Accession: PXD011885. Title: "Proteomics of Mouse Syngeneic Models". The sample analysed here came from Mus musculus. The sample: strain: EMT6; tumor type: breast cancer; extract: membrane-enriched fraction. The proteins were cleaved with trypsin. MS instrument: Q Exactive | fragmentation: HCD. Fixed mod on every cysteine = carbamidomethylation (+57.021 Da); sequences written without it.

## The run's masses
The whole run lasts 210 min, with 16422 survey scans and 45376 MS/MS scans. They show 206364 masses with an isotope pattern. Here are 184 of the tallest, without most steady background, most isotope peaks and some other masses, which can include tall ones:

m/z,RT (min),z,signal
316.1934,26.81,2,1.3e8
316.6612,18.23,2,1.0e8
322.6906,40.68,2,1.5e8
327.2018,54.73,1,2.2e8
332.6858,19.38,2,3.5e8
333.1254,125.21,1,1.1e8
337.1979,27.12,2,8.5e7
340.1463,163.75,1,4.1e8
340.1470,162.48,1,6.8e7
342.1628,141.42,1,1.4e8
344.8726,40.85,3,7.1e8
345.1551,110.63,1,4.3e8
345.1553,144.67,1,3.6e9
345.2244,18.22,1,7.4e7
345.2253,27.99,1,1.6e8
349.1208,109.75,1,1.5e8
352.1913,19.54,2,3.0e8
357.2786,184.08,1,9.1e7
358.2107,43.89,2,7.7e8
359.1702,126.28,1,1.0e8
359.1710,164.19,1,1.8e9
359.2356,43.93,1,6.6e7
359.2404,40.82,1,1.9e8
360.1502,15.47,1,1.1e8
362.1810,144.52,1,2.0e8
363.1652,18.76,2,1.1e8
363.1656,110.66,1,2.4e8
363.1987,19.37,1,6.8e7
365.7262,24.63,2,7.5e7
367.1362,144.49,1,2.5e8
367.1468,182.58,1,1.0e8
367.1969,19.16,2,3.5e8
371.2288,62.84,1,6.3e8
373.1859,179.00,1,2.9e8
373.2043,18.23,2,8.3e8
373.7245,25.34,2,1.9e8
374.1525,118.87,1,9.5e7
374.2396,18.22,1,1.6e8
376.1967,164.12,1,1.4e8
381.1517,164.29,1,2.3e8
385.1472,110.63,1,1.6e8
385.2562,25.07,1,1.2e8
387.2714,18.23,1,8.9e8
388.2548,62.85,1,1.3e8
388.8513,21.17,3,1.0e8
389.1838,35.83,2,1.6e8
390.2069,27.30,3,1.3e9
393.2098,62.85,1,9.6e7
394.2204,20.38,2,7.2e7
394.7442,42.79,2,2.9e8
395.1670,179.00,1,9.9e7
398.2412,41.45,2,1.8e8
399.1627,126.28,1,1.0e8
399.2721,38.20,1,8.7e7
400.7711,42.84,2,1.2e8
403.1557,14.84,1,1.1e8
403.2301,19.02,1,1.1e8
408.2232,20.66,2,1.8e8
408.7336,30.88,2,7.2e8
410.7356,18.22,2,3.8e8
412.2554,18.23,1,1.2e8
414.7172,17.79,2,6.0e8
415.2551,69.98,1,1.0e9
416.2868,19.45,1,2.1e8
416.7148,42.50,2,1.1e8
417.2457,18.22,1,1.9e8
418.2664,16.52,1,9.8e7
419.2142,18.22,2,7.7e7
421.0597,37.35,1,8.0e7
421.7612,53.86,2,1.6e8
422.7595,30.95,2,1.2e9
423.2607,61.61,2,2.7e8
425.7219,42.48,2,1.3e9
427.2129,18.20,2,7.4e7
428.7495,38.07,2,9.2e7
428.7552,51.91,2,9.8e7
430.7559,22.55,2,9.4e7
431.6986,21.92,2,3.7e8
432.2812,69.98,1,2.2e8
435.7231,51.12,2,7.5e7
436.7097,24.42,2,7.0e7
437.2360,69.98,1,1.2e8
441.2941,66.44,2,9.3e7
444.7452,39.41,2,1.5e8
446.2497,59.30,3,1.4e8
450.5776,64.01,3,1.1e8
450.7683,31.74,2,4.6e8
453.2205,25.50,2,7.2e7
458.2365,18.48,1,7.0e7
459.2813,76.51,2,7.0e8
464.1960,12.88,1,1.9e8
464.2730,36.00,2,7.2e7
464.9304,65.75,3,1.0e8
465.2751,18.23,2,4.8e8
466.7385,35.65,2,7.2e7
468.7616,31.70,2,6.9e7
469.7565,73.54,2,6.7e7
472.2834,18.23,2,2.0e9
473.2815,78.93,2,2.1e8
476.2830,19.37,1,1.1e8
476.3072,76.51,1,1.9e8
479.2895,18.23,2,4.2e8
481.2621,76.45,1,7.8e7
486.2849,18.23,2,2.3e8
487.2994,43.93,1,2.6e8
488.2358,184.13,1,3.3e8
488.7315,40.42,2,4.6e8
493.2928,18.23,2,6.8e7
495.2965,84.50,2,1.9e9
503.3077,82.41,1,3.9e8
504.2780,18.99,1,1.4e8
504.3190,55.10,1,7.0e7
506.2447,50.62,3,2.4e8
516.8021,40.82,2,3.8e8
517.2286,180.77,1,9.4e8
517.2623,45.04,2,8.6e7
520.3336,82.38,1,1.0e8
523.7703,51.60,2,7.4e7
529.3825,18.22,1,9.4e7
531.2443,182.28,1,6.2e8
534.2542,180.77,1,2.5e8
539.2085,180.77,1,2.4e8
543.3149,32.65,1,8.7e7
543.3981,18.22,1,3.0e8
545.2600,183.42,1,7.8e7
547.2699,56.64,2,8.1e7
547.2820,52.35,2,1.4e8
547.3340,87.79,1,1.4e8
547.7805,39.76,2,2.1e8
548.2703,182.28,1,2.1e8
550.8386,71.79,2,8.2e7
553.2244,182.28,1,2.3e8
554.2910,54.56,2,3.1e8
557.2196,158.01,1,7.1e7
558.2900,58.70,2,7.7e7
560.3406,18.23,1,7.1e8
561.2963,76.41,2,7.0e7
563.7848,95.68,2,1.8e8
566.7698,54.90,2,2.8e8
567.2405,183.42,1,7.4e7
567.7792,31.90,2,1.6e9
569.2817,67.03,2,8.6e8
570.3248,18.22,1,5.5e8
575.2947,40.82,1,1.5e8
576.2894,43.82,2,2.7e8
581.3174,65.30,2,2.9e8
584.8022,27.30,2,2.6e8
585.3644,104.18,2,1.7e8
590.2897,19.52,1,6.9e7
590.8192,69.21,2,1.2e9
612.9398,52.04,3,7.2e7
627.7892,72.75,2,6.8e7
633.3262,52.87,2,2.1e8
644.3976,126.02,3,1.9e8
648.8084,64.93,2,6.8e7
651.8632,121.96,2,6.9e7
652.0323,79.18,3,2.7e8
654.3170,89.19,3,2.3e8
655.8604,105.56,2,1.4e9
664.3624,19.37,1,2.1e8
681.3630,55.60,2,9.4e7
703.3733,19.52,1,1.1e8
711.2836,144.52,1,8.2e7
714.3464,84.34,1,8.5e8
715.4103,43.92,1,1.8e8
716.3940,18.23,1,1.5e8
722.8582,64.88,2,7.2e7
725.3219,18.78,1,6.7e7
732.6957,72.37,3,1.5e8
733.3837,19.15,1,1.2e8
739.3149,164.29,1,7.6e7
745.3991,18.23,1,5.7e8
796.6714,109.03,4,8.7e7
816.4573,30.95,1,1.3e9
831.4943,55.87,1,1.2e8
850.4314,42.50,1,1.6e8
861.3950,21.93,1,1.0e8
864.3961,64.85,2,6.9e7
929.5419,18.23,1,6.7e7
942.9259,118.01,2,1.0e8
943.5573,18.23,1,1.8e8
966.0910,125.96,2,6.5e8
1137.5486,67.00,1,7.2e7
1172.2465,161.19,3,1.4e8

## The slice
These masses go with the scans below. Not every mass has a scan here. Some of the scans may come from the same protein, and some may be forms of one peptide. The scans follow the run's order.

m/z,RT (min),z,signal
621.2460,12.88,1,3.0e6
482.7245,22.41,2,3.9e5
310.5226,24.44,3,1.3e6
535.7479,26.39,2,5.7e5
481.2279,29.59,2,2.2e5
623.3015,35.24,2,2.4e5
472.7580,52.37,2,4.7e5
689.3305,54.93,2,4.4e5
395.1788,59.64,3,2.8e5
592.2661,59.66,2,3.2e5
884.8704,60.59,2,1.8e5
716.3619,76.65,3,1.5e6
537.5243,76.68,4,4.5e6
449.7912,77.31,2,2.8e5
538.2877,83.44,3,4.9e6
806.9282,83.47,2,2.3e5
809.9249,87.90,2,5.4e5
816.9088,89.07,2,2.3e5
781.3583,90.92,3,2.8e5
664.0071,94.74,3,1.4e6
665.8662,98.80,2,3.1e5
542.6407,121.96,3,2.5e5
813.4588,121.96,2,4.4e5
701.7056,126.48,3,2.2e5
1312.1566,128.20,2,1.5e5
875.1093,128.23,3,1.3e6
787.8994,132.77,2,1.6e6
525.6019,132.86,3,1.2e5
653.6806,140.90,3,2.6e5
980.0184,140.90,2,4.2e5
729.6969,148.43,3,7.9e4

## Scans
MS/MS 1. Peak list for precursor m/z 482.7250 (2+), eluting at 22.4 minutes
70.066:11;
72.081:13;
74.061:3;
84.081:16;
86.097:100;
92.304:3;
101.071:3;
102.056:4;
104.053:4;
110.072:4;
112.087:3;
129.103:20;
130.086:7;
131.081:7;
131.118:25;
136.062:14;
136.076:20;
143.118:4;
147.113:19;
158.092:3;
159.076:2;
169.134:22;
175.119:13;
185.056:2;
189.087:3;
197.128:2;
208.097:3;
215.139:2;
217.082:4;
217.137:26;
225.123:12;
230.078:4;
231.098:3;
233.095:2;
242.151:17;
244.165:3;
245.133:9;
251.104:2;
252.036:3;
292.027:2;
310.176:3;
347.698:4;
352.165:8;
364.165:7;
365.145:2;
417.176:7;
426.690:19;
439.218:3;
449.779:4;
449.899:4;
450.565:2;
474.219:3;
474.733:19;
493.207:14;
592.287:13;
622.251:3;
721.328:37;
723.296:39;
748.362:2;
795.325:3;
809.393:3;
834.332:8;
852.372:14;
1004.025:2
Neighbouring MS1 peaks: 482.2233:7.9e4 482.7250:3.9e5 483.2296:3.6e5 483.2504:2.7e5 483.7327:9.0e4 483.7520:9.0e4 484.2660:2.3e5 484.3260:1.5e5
Assigned peaks: 147.11 y_1; 364.17 y_3; 493.21 y_4; 622.25 y_5; 723.30 y_6; 242.15 b_2; 129.10 y_1-H2O; 130.09 y_1-NH3; 834.33 y_7-NH3; 417.18 y_7-H2O^2; 225.12 b_2-NH3; 74.06 immonium T; 84.08 immonium K-NH3; 86.10 immonium L/I; 101.07 immonium Q; 102.06 immonium E
Match: LQTEEGCK
Reliability: confident, 99%

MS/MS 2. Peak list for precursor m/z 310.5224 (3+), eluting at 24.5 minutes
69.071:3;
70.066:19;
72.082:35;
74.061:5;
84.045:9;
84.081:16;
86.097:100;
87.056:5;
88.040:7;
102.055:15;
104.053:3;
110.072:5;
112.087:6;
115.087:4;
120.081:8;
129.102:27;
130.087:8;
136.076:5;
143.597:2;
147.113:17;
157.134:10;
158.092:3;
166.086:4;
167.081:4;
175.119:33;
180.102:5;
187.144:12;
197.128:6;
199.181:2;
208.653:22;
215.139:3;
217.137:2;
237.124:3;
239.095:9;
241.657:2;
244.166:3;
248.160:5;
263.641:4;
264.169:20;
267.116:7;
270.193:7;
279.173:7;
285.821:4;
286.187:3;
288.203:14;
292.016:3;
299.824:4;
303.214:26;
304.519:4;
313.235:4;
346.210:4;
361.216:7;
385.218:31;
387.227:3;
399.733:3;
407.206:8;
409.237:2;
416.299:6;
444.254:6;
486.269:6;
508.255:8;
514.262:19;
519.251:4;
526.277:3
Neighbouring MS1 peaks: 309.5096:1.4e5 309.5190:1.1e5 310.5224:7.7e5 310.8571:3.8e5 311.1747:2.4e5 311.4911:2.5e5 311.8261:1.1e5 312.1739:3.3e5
Assigned peaks: 175.12 y_1; 303.21 y_2; 416.30 y_3; 208.65 y_3^2; 387.23 y_6^2; 270.19 b_2; 385.22 b_3; 514.26 b_4; 158.09 y_1-NH3; 286.19 y_2-NH3; 143.60 y_2-NH3^2; 264.17 y_4-H2O^2; 486.27 a_4; 304.52 precursor-H2O^3; 84.05 immonium E-H2O; 84.08 immonium K-NH3; 86.10 immonium L/I; 88.04 immonium D; 102.06 immonium E; 112.09 immonium R-NH3
Match: RLDELKR
Reliability: confident, 99%

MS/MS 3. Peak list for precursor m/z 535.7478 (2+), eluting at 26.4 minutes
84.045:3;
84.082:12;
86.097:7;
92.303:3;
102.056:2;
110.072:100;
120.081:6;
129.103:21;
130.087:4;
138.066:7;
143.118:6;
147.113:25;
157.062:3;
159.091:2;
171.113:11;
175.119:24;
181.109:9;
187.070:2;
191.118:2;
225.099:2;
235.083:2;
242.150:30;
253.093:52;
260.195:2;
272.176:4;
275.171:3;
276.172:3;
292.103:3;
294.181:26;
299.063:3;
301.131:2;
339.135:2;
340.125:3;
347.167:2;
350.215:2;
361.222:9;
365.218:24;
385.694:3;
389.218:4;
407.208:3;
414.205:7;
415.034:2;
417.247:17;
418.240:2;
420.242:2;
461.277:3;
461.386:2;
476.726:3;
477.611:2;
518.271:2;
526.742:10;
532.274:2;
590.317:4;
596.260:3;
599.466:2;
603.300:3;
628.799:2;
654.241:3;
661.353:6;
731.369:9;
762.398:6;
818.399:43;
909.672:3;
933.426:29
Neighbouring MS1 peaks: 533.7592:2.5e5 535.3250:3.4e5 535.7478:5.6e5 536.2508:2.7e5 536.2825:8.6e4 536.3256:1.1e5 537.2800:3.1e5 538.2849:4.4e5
Assigned peaks: 175.12 y_1; 417.25 y_3; 532.27 y_4; 731.37 y_7; 818.40 y_8; 933.43 y_9; 253.09 b_2; 340.13 b_3; 654.24 b_7; 235.08 b_2-H2O; 225.10 a_2; 526.74 precursor-H2O^2; 187.07 int(AD); 84.05 immonium E-H2O; 86.10 immonium L/I; 102.06 immonium E; 110.07 immonium H
Match: HDSGAADLER
Reliability: confident, 99%

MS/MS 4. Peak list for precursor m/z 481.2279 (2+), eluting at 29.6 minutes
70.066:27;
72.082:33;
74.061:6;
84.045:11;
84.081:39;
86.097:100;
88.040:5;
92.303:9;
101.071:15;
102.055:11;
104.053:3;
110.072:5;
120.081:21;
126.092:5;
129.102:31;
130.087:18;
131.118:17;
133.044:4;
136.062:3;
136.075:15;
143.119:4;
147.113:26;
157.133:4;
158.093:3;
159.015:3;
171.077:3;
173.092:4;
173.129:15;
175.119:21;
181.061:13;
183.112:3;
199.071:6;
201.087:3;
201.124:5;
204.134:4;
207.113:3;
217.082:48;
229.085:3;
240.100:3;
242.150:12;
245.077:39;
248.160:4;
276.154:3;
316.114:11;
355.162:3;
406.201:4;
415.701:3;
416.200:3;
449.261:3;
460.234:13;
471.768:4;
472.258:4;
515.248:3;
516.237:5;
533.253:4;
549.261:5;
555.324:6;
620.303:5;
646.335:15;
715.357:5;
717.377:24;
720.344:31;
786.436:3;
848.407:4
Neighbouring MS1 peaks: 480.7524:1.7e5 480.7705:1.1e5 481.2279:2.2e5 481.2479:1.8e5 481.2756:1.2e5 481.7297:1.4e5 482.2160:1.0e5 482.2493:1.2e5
Assigned peaks: 147.11 y_1; 276.15 y_2; 533.25 y_4; 646.34 y_5; 717.38 y_6; 245.08 b_2; 316.11 b_3; 129.10 y_1-H2O; 130.09 y_1-NH3; 515.25 y_4-H2O; 516.24 y_4-NH3; 88.04 a_1; 217.08 a_2; 84.05 immonium E-H2O; 84.08 immonium K-NH3; 86.10 immonium L/I; 101.07 immonium Q; 102.06 immonium E
Match: DEALQEEK
Reliability: confident, 98%

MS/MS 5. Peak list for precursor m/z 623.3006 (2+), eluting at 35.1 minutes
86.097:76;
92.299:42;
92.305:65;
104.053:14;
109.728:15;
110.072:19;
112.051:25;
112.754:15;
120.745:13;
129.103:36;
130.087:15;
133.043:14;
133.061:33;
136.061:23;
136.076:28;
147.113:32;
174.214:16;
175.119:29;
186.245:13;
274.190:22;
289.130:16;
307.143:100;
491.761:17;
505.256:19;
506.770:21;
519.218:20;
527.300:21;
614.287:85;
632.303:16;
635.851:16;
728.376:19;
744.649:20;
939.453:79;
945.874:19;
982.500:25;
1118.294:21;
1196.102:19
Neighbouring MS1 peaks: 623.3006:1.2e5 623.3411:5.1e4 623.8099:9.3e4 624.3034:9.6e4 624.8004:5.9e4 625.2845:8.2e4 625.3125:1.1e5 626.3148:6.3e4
Assigned peaks: 147.11 y_1; 307.14 y_2; 519.22 y_4; 632.30 y_5; 614.29 b_5; 939.45 b_8; 129.10 y_1-H2O; 130.09 y_1-NH3; 289.13 y_2-H2O; 86.10 immonium L/I; 133.04 immonium C(cam)
Match: RVNEDIPDCK
Reliability: leaning, 80%
Other contenders: another sequence or form, doubtful, 20%

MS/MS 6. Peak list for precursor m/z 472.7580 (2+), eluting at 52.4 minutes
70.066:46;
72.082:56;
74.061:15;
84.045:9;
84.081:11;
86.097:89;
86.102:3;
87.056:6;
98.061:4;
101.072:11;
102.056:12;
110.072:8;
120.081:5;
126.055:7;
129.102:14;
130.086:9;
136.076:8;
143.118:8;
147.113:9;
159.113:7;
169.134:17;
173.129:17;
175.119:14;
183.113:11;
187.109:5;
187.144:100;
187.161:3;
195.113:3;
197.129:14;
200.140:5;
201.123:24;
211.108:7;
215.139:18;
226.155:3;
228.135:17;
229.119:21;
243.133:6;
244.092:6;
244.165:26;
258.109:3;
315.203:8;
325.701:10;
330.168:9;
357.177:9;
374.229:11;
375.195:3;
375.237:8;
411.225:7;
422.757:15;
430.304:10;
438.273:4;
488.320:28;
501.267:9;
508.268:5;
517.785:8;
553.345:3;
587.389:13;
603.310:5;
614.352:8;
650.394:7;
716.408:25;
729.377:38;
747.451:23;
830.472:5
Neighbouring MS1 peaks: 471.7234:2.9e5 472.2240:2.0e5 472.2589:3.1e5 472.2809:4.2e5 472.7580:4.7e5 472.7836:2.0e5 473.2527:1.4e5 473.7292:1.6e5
Assigned peaks: 175.12 y_1; 375.20 y_3; 603.31 y_5; 229.12 b_2; 211.11 b_2-H2O; 201.12 a_2; 72.08 immonium V; 84.05 immonium E-H2O; 86.10 immonium L/I; 102.06 immonium E
Match: VELEVAER
Reliability: fairly confident, 90%

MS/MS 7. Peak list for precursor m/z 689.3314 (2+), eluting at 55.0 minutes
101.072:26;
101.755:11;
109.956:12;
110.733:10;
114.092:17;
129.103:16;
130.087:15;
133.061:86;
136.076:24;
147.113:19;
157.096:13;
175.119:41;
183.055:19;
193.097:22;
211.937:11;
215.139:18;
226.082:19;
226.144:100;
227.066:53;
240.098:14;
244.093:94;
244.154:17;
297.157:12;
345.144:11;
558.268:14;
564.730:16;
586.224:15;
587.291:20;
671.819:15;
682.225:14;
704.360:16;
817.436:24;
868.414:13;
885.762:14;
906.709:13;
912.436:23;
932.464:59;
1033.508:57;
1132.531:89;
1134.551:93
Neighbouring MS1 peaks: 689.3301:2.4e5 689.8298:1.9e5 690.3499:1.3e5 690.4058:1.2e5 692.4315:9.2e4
Assigned peaks: 147.11 y_1; 704.36 y_6; 817.44 y_7; 932.46 y_8; 1033.51 y_9; 1134.55 y_10; 244.09 b_2; 345.14 b_3; 129.10 y_1-H2O; 130.09 y_1-NH3; 226.08 b_2-H2O; 227.07 b_2-NH3; 101.07 immonium Q
Match: DQTTDLNNSLEK
Reliability: confident, 99%

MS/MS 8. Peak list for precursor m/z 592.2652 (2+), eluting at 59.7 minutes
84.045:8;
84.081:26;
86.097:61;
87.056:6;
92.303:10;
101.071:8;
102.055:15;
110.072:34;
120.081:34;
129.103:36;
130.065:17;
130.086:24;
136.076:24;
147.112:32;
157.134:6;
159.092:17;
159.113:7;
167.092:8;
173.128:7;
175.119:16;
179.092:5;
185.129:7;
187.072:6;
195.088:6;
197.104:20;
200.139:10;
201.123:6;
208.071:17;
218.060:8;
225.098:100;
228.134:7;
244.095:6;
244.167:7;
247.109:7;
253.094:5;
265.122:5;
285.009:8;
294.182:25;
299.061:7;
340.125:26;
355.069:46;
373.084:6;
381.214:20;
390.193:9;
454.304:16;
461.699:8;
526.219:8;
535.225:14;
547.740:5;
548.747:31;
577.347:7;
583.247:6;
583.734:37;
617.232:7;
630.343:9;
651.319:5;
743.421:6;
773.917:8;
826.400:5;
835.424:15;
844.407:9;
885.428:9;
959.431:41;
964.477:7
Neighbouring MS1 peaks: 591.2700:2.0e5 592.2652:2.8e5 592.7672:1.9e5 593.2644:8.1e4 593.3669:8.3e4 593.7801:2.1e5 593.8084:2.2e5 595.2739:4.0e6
Assigned peaks: 147.11 y_1; 294.18 y_2; 381.21 y_3; 844.41 y_6; 959.43 y_7; 548.75 y_8^2; 225.10 b_2; 340.13 b_3; 617.23 b_5; 129.10 y_1-H2O; 130.09 y_1-NH3; 197.10 a_2; 253.09 int(HD); 84.08 immonium K-NH3; 87.06 immonium N; 110.07 immonium H; 120.08 immonium F; 136.08 immonium Y; 159.09 immonium W
Match: SHDYNWSFK
Reliability: confident, 99%

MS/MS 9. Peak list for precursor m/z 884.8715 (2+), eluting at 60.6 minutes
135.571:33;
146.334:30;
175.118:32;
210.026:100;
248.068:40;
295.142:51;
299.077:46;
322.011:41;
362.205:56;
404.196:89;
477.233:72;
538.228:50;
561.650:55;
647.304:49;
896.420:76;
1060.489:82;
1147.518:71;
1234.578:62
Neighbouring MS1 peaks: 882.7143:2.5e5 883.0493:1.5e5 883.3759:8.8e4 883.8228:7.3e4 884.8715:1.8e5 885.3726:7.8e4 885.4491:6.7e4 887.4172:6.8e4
Assigned peaks: 175.12 y_1; 647.30 y_5; 1060.49 y_9; 1147.52 y_10; 1234.58 y_11; 248.07 b_2
Match: SCTGESSENGLEDIDR
Reliability: fairly confident, 90%

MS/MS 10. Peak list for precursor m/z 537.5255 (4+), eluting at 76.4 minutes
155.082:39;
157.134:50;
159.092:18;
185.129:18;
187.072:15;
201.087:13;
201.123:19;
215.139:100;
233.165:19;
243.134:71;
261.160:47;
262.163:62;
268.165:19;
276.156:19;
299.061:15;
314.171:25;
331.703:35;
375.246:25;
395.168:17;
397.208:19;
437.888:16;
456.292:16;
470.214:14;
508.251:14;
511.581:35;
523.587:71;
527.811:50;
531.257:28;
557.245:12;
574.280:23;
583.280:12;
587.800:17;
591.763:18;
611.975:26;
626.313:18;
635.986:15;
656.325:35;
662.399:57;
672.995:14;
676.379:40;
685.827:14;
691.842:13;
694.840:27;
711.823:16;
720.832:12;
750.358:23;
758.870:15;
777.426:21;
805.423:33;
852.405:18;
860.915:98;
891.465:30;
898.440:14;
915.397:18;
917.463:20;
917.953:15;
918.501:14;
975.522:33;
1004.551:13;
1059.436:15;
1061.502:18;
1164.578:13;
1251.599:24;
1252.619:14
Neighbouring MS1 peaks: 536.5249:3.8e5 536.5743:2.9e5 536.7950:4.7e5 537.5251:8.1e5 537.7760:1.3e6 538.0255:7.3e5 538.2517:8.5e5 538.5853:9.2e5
Assigned peaks: 662.40 y_5; 331.70 y_5^2; 777.43 y_6; 891.47 y_7; 1004.55 y_8; 1164.58 y_9; 626.31 y_10^2; 694.84 y_11^2; 758.87 y_12^2; 860.92 y_14^2; 574.28 y_14^3; 917.46 y_15^2; 611.98 y_15^3; 243.13 b_2; 314.17 b_3; 685.83 b_12^2; 750.36 y_12-NH3^2; 852.41 y_14-NH3^2; 215.14 a_2; 470.21 int(GFQH)
Match: LEALGFQHSCINDYRPVK
Reliability: confident, 99%

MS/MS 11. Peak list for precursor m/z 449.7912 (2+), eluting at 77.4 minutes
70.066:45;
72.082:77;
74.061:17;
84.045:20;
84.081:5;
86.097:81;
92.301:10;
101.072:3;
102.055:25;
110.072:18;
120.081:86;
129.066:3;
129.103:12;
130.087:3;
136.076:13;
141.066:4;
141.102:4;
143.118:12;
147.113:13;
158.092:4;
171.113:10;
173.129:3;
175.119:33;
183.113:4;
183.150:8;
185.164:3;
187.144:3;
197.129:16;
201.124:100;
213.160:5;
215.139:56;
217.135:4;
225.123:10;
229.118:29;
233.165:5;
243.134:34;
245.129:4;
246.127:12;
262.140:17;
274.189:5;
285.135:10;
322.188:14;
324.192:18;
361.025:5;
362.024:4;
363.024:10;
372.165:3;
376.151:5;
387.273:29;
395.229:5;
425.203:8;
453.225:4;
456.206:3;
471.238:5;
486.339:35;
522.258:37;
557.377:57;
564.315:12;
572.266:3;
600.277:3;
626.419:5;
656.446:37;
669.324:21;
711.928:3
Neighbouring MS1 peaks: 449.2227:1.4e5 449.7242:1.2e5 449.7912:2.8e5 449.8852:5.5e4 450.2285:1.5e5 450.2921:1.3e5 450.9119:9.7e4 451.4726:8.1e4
Assigned peaks: 175.12 y_1; 274.19 y_2; 387.27 y_3; 486.34 y_4; 557.38 y_5; 656.45 y_6; 243.13 b_2; 158.09 y_1-NH3; 225.12 b_2-H2O; 324.19 b_3-H2O; 395.23 b_4-H2O; 102.06 a_1; 215.14 a_2; 143.12 int(VA-CO); 171.11 int(VA); 185.16 int(LV-CO); 213.16 int(LV); 72.08 immonium V; 84.05 immonium E-H2O; 86.10 immonium L/I
Match: ELVAVLVR
Reliability: confident, 99%

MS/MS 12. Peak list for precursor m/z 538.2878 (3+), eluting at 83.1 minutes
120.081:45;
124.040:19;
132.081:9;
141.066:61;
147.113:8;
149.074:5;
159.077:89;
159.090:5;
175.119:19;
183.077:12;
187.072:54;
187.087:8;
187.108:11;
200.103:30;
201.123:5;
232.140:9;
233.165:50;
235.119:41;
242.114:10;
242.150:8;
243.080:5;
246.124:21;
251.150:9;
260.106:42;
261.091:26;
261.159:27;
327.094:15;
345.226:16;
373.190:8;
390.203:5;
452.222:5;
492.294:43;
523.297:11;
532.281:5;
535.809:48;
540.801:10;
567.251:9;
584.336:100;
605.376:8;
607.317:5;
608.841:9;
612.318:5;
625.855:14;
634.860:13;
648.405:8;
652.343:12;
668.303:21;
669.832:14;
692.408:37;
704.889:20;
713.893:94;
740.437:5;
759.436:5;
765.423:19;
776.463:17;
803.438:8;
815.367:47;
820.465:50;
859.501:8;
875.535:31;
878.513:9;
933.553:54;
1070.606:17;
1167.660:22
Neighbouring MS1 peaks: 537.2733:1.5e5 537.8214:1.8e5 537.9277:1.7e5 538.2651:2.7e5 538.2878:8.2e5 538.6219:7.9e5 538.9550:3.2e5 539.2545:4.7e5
Assigned peaks: 175.12 y_1; 232.14 y_2; 345.23 y_3; 492.29 y_4; 605.38 y_5; 692.41 y_6; 820.47 y_7; 933.55 y_8; 1070.61 y_9; 535.81 y_9^2; 1167.66 y_10; 584.34 y_10^2; 634.86 y_11^2; 713.89 y_13^2; 187.07 b_2; 803.44 y_7-NH3; 625.86 y_11-H2O^2; 704.89 y_13-H2O^2; 452.22 b_9-H2O^2; 159.08 a_2; 532.28 precursor-H2O^3; 201.12 int(SI); 233.17 int(IF-CO); 235.12 int(PH); 242.15 int(LQ); 251.15 int(HL); 261.16 int(IF); 120.08 immonium F
Match: GEGTTPHLQSIFLGR
Reliability: confident, 99%

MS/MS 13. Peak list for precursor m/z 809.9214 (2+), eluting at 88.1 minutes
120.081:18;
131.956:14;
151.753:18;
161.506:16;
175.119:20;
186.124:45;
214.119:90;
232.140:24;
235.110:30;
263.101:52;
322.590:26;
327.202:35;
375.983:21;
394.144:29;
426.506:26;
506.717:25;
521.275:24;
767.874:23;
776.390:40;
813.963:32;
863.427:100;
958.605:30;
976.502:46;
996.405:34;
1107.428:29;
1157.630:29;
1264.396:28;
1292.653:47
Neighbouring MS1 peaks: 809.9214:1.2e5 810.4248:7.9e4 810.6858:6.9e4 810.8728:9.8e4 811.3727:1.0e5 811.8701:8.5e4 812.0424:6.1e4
Assigned peaks: 175.12 y_1; 776.39 y_7; 863.43 y_8; 976.50 y_9; 1292.65 y_12; 214.12 b_2; 327.20 b_3; 186.12 a_2
Match: NVLSTQLSDASQSLR
Reliability: fairly confident, 90%

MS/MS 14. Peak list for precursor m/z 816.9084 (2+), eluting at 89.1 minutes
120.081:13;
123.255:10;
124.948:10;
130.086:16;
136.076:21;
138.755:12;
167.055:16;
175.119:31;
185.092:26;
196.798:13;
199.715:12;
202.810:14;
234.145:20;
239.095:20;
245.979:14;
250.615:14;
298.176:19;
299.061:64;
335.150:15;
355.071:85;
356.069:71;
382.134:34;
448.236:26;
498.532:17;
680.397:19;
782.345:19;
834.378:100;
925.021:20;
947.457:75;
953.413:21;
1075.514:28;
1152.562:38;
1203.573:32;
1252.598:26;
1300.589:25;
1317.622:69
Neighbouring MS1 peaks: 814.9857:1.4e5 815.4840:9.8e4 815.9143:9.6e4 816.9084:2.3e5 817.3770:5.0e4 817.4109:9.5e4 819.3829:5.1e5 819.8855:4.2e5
Assigned peaks: 175.12 y_1; 335.15 y_2; 448.24 y_3; 834.38 y_6; 947.46 y_7; 1075.51 y_8; 1203.57 y_9; 1317.62 y_10; 1300.59 y_10-NH3; 185.09 b_2-H2O; 298.18 b_3-H2O
Match: TTLNQQIQEELCR
Reliability: confident, 99%

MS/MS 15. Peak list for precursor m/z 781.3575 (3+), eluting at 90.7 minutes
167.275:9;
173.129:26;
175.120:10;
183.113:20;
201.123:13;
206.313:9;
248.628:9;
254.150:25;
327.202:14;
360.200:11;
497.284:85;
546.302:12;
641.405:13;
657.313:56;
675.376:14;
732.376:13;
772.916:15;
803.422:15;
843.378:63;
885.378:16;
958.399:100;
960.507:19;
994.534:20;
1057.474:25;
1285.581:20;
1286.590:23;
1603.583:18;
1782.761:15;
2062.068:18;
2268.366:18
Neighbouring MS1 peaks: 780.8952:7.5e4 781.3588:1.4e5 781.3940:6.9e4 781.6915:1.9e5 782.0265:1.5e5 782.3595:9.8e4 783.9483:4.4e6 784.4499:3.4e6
Assigned peaks: 175.12 y_1; 497.28 y_4; 657.31 y_5; 843.38 y_7; 958.40 y_8; 1057.47 y_9; 201.12 b_2; 1285.58 b_11; 183.11 b_2-H2O; 254.15 b_3-H2O; 173.13 a_2; 1286.59 b_11 M+1
Match: VTAVDWHFEEAVDGECPPQR
Reliability: fairly confident, 90%

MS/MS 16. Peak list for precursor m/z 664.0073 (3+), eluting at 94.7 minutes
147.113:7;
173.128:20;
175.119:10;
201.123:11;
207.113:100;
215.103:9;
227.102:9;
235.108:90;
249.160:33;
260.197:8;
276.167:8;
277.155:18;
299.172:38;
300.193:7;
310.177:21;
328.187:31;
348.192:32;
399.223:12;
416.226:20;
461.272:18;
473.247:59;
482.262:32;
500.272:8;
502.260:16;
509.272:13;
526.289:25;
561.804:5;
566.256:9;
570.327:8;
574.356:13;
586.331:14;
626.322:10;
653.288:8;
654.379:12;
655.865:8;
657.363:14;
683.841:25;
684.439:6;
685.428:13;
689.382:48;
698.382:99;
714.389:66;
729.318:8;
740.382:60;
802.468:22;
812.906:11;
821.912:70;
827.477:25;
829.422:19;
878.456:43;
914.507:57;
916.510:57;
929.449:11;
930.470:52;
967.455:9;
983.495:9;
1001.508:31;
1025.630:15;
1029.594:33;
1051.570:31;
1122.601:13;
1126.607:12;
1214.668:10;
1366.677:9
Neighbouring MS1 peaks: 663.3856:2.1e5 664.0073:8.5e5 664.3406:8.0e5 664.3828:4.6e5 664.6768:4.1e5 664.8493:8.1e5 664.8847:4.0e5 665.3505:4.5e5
Assigned peaks: 175.12 y_1; 416.23 y_4; 473.25 y_5; 586.33 y_6; 657.36 y_7; 714.39 y_8; 827.48 y_9; 914.51 y_10; 1051.57 y_11; 526.29 y_11^2; 1122.60 y_12; 561.80 y_12^2; 626.32 y_13^2; 1366.68 y_14; 683.84 y_14^2; 740.38 y_15^2; 821.91 y_16^2; 878.46 y_17^2; 235.11 b_2; 348.19 b_3; 812.91 y_16-H2O^2; 207.11 a_2; 173.13 int(SI-CO); 201.12 int(SI); 249.16 int(YL-CO); 277.16 int(YL); 299.17 int(GALG)
Match: AYLYLDEAHSIGALGPSGR
Reliability: confident, 99%

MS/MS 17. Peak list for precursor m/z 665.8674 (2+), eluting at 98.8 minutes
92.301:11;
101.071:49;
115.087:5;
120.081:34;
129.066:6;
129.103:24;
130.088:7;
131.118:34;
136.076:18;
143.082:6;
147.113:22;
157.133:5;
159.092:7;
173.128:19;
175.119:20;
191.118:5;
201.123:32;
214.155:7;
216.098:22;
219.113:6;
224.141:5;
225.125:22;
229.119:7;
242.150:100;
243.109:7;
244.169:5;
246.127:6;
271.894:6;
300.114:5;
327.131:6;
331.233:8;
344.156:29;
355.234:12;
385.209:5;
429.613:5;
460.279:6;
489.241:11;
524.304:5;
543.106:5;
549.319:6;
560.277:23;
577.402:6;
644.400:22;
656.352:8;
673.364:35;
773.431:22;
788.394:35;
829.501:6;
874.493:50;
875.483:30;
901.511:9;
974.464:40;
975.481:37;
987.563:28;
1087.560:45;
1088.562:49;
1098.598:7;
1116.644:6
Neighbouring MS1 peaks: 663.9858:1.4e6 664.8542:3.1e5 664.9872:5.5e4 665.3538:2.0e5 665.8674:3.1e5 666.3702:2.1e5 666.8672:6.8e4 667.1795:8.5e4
Assigned peaks: 147.11 y_1; 331.23 y_3; 460.28 y_4; 644.40 y_6; 773.43 y_7; 874.49 y_8; 987.56 y_9; 216.10 b_2; 344.16 b_3; 129.10 y_1-H2O; 130.09 y_1-NH3; 1098.60 y_10-NH3; 549.32 y_10-H2O^2; 327.13 b_3-NH3; 385.21 int(ALEA); 101.07 immonium Q
Match: TNQLTEALEAIK
Reliability: confident, 99%
Likely interfering peptide: LQLWDIAGQER, 2+, precursor 664.85. Ions: 175.12 y_1; 242.15 b_2; 355.23 b_3; 489.24 y_4; 560.28 y_5; 673.36 y_6; 788.39 y_7; 974.46 y_8; 1087.56 y_9

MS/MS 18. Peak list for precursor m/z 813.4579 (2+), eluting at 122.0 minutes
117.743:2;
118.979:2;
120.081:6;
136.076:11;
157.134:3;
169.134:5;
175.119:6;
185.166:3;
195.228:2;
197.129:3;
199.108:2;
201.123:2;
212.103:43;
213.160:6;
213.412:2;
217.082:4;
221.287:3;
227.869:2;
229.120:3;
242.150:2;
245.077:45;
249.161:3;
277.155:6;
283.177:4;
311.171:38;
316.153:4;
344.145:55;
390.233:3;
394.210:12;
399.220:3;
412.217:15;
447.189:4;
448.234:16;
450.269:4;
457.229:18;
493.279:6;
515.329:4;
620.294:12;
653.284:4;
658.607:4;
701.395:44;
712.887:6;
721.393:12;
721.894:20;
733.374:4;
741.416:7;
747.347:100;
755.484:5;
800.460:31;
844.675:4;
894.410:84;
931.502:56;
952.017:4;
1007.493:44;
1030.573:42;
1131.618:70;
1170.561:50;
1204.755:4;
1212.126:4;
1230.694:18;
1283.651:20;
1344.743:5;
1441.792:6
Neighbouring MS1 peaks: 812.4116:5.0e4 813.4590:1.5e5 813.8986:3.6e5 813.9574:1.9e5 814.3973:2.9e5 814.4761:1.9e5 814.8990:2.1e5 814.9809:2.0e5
Assigned peaks: 175.12 y_1; 515.33 y_5; 701.40 y_7; 800.46 y_8; 931.50 y_9; 1030.57 y_10; 1131.62 y_11; 1230.69 y_12; 1344.74 y_13; 1441.79 y_14; 721.39 y_14^2; 712.89 y_14-NH3^2; 157.13 a_2; 311.17 int(PNV); 412.22 int(PNVT); 721.89 y_14^2 M+1
Match: IAPNVTVMVGELVGAR
Reliability: confident, 99%

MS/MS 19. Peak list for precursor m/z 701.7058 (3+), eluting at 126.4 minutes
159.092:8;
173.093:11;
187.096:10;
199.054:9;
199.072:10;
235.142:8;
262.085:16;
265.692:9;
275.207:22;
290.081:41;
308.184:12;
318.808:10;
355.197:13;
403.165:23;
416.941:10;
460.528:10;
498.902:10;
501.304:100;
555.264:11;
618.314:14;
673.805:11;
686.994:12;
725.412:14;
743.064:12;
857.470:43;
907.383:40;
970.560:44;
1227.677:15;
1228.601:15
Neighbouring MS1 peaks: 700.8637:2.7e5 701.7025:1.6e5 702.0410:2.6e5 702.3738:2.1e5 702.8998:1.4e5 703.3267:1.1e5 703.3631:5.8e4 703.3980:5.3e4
Assigned peaks: 275.21 y_2; 501.30 y_4; 857.47 y_7; 970.56 y_8; 290.08 b_2; 403.17 b_3; 907.38 b_7; 725.41 y_6-H2O; 262.09 a_2; 355.20 int(PEK)
Match: CEILFEDLLLNEIPEKK
Reliability: fairly confident, 90%

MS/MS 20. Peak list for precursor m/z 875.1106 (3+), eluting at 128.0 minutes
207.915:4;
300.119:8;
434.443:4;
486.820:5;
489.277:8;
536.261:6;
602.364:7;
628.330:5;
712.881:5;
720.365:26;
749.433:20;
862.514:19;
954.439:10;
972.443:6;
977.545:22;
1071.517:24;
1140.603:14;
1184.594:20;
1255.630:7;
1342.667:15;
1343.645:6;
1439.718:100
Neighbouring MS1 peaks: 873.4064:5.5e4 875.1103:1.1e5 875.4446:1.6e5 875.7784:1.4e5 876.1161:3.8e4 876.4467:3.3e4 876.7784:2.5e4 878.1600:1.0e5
Assigned peaks: 489.28 y_4; 602.36 y_5; 749.43 y_6; 862.51 y_7; 977.55 y_8; 1140.60 y_9; 1255.63 y_10; 1342.67 y_11; 1439.72 y_12; 720.37 y_12^2; 628.33 b_6; 972.44 b_9; 1071.52 b_10; 536.26 b_10^2; 1184.59 b_11; 954.44 b_9-H2O; 300.12 int(PSD)
Match: GVLDKDPCSVLPSDYDLFINLSR
Reliability: confident, 99%

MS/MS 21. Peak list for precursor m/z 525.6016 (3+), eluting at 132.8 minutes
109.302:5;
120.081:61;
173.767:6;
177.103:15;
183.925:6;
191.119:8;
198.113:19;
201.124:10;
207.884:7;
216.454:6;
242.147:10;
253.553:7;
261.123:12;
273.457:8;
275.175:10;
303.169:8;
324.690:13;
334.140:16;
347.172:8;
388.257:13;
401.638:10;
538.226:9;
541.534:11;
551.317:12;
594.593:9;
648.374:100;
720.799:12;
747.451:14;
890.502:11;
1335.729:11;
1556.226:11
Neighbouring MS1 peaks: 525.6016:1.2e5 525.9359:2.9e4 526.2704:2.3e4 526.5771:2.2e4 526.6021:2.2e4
Assigned peaks: 275.18 y_2; 388.26 y_3; 551.32 y_4; 648.37 y_5; 324.69 y_5^2; 890.50 y_7; 538.23 b_5; 177.10 a_2; 261.12 int(PY); 334.14 int(FAD); 120.08 immonium F
Match: GFFADFEIPYLQK
Reliability: confident, 99%

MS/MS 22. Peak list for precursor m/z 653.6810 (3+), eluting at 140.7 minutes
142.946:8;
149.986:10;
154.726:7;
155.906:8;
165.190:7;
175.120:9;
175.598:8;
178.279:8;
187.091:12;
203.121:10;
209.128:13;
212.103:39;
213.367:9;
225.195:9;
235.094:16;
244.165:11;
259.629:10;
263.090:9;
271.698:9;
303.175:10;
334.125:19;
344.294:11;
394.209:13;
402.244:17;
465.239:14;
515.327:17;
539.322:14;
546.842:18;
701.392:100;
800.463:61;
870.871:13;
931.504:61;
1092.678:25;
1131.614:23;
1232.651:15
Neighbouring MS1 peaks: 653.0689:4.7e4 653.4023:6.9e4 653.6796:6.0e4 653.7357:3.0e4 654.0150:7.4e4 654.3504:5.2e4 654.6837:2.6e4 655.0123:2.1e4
Against scan 18, this peptide measures about 333.12 Da heavier. Shared peaks include scan 18's y_1, y_5, y_7, y_8, y_9 and y_11.
Assigned peaks: 175.12 y_1; 303.18 y_3; 402.24 y_4; 515.33 y_5; 701.39 y_7; 800.46 y_8; 931.50 y_9; 1131.61 y_11; 263.09 b_2; 334.13 b_3; 235.09 a_2; 212.10 int(PN)
Match: MMAIAPNVTVMVGELVGAR
Reliability: confident, 99%

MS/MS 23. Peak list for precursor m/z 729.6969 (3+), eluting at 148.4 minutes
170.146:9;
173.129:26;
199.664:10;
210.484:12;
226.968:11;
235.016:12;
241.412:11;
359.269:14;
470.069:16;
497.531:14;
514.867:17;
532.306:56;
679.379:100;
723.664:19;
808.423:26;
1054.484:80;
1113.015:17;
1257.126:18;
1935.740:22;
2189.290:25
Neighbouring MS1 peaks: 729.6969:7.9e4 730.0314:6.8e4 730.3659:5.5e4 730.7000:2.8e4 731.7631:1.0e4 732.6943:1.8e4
Assigned peaks: 532.31 y_6; 679.38 y_7; 808.42 y_8; 1054.48 y_10; 173.13 a_2
Match: SLPIVFDDFVDMEFGTGAVK
Reliability: tentative, 60%
Other contenders: another sequence or form, tentative, 40%

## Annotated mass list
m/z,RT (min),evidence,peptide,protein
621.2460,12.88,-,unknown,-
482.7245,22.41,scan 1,LQTEEGCK,Cyp1b1
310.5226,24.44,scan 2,RLDELKR,Nucb2 (or a close relative)
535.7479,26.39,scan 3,HDSGAADLER,Hypk
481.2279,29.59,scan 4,DEALQEEK,Golgb1
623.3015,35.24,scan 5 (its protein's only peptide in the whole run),RVNEDIPDCK (uncertain),"Ints9, if the peptide is right (rests on one peptide)"
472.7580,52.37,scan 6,VELEVAER,Golgb1
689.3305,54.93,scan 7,DQTTDLNNSLEK,Golgb1
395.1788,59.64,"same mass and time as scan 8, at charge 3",SHDYNWSFK,Sptlc2
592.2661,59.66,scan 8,SHDYNWSFK,Sptlc2
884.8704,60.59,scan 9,SCTGESSENGLEDIDR,Tcf25
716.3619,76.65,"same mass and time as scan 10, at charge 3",LEALGFQHSCINDYRPVK,Bst1
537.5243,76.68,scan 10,LEALGFQHSCINDYRPVK,Bst1
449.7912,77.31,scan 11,ELVAVLVR,Cyp1b1
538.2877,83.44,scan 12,GEGTTPHLQSIFLGR,Bst1
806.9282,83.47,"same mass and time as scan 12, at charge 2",GEGTTPHLQSIFLGR,Bst1
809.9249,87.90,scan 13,NVLSTQLSDASQSLR,Golgb1
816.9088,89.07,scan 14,TTLNQQIQEELCR,Golgb1
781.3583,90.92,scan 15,VTAVDWHFEEAVDGECPPQR,Cad
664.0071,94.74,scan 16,AYLYLDEAHSIGALGPSGR,Sptlc2
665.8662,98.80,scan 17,TNQLTEALEAIK,Golgb1
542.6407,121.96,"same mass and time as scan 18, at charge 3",IAPNVTVMVGELVGAR,Nop58
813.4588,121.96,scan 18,IAPNVTVMVGELVGAR,Nop58
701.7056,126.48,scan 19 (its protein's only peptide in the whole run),CEILFEDLLLNEIPEKK,Odr4 (rests on one peptide)
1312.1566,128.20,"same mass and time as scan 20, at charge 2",GVLDKDPCSVLPSDYDLFINLSR,Bst1
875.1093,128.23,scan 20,GVLDKDPCSVLPSDYDLFINLSR,Bst1
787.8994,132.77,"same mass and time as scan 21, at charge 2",GFFADFEIPYLQK,Bst1
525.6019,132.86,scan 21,GFFADFEIPYLQK,Bst1
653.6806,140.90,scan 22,MMAIAPNVTVMVGELVGAR,Nop58
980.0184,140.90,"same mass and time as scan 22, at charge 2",MMAIAPNVTVMVGELVGAR,Nop58
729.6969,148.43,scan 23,SLPIVFDDFVDMEFGTGAVK (uncertain),"Vars1, if the peptide is right"

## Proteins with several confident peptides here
- Scans 1 and 11: 2 peptides of Cytochrome P450 1B1 (Cyp1b1, Q64429). These scans cover residues 176-183 and 536-543 of its 543 residues.
- Scans 4, 6, 7, 13, 14 and 17: 6 peptides of Golgb1 protein (Golgb1, B2RWW2). These scans cover residues 82-89, 332-339, 1883-1895, 2307-2318, 2426-2437 and 3042-3056 of its 3238 residues.
- Scans 8 and 16: 2 peptides of Serine palmitoyltransferase 2 (Sptlc2, P97363). These scans cover residues 151-159 and 337-355 of its 560 residues.
- Scans 10, 12, 20 and 21: 4 peptides of ADP-ribosyl cyclase/cyclic ADP-ribose hydrolase 2 (Bst1, Q64277). These scans cover residues 31-45, 69-91, 197-209 and 243-260 of its 311 residues.
- Scans 18 and 22: 2 peptides of Nucleolar protein 58 (Nop58, Q6DFW4). These scans cover residues 279-297 of its 536 residues.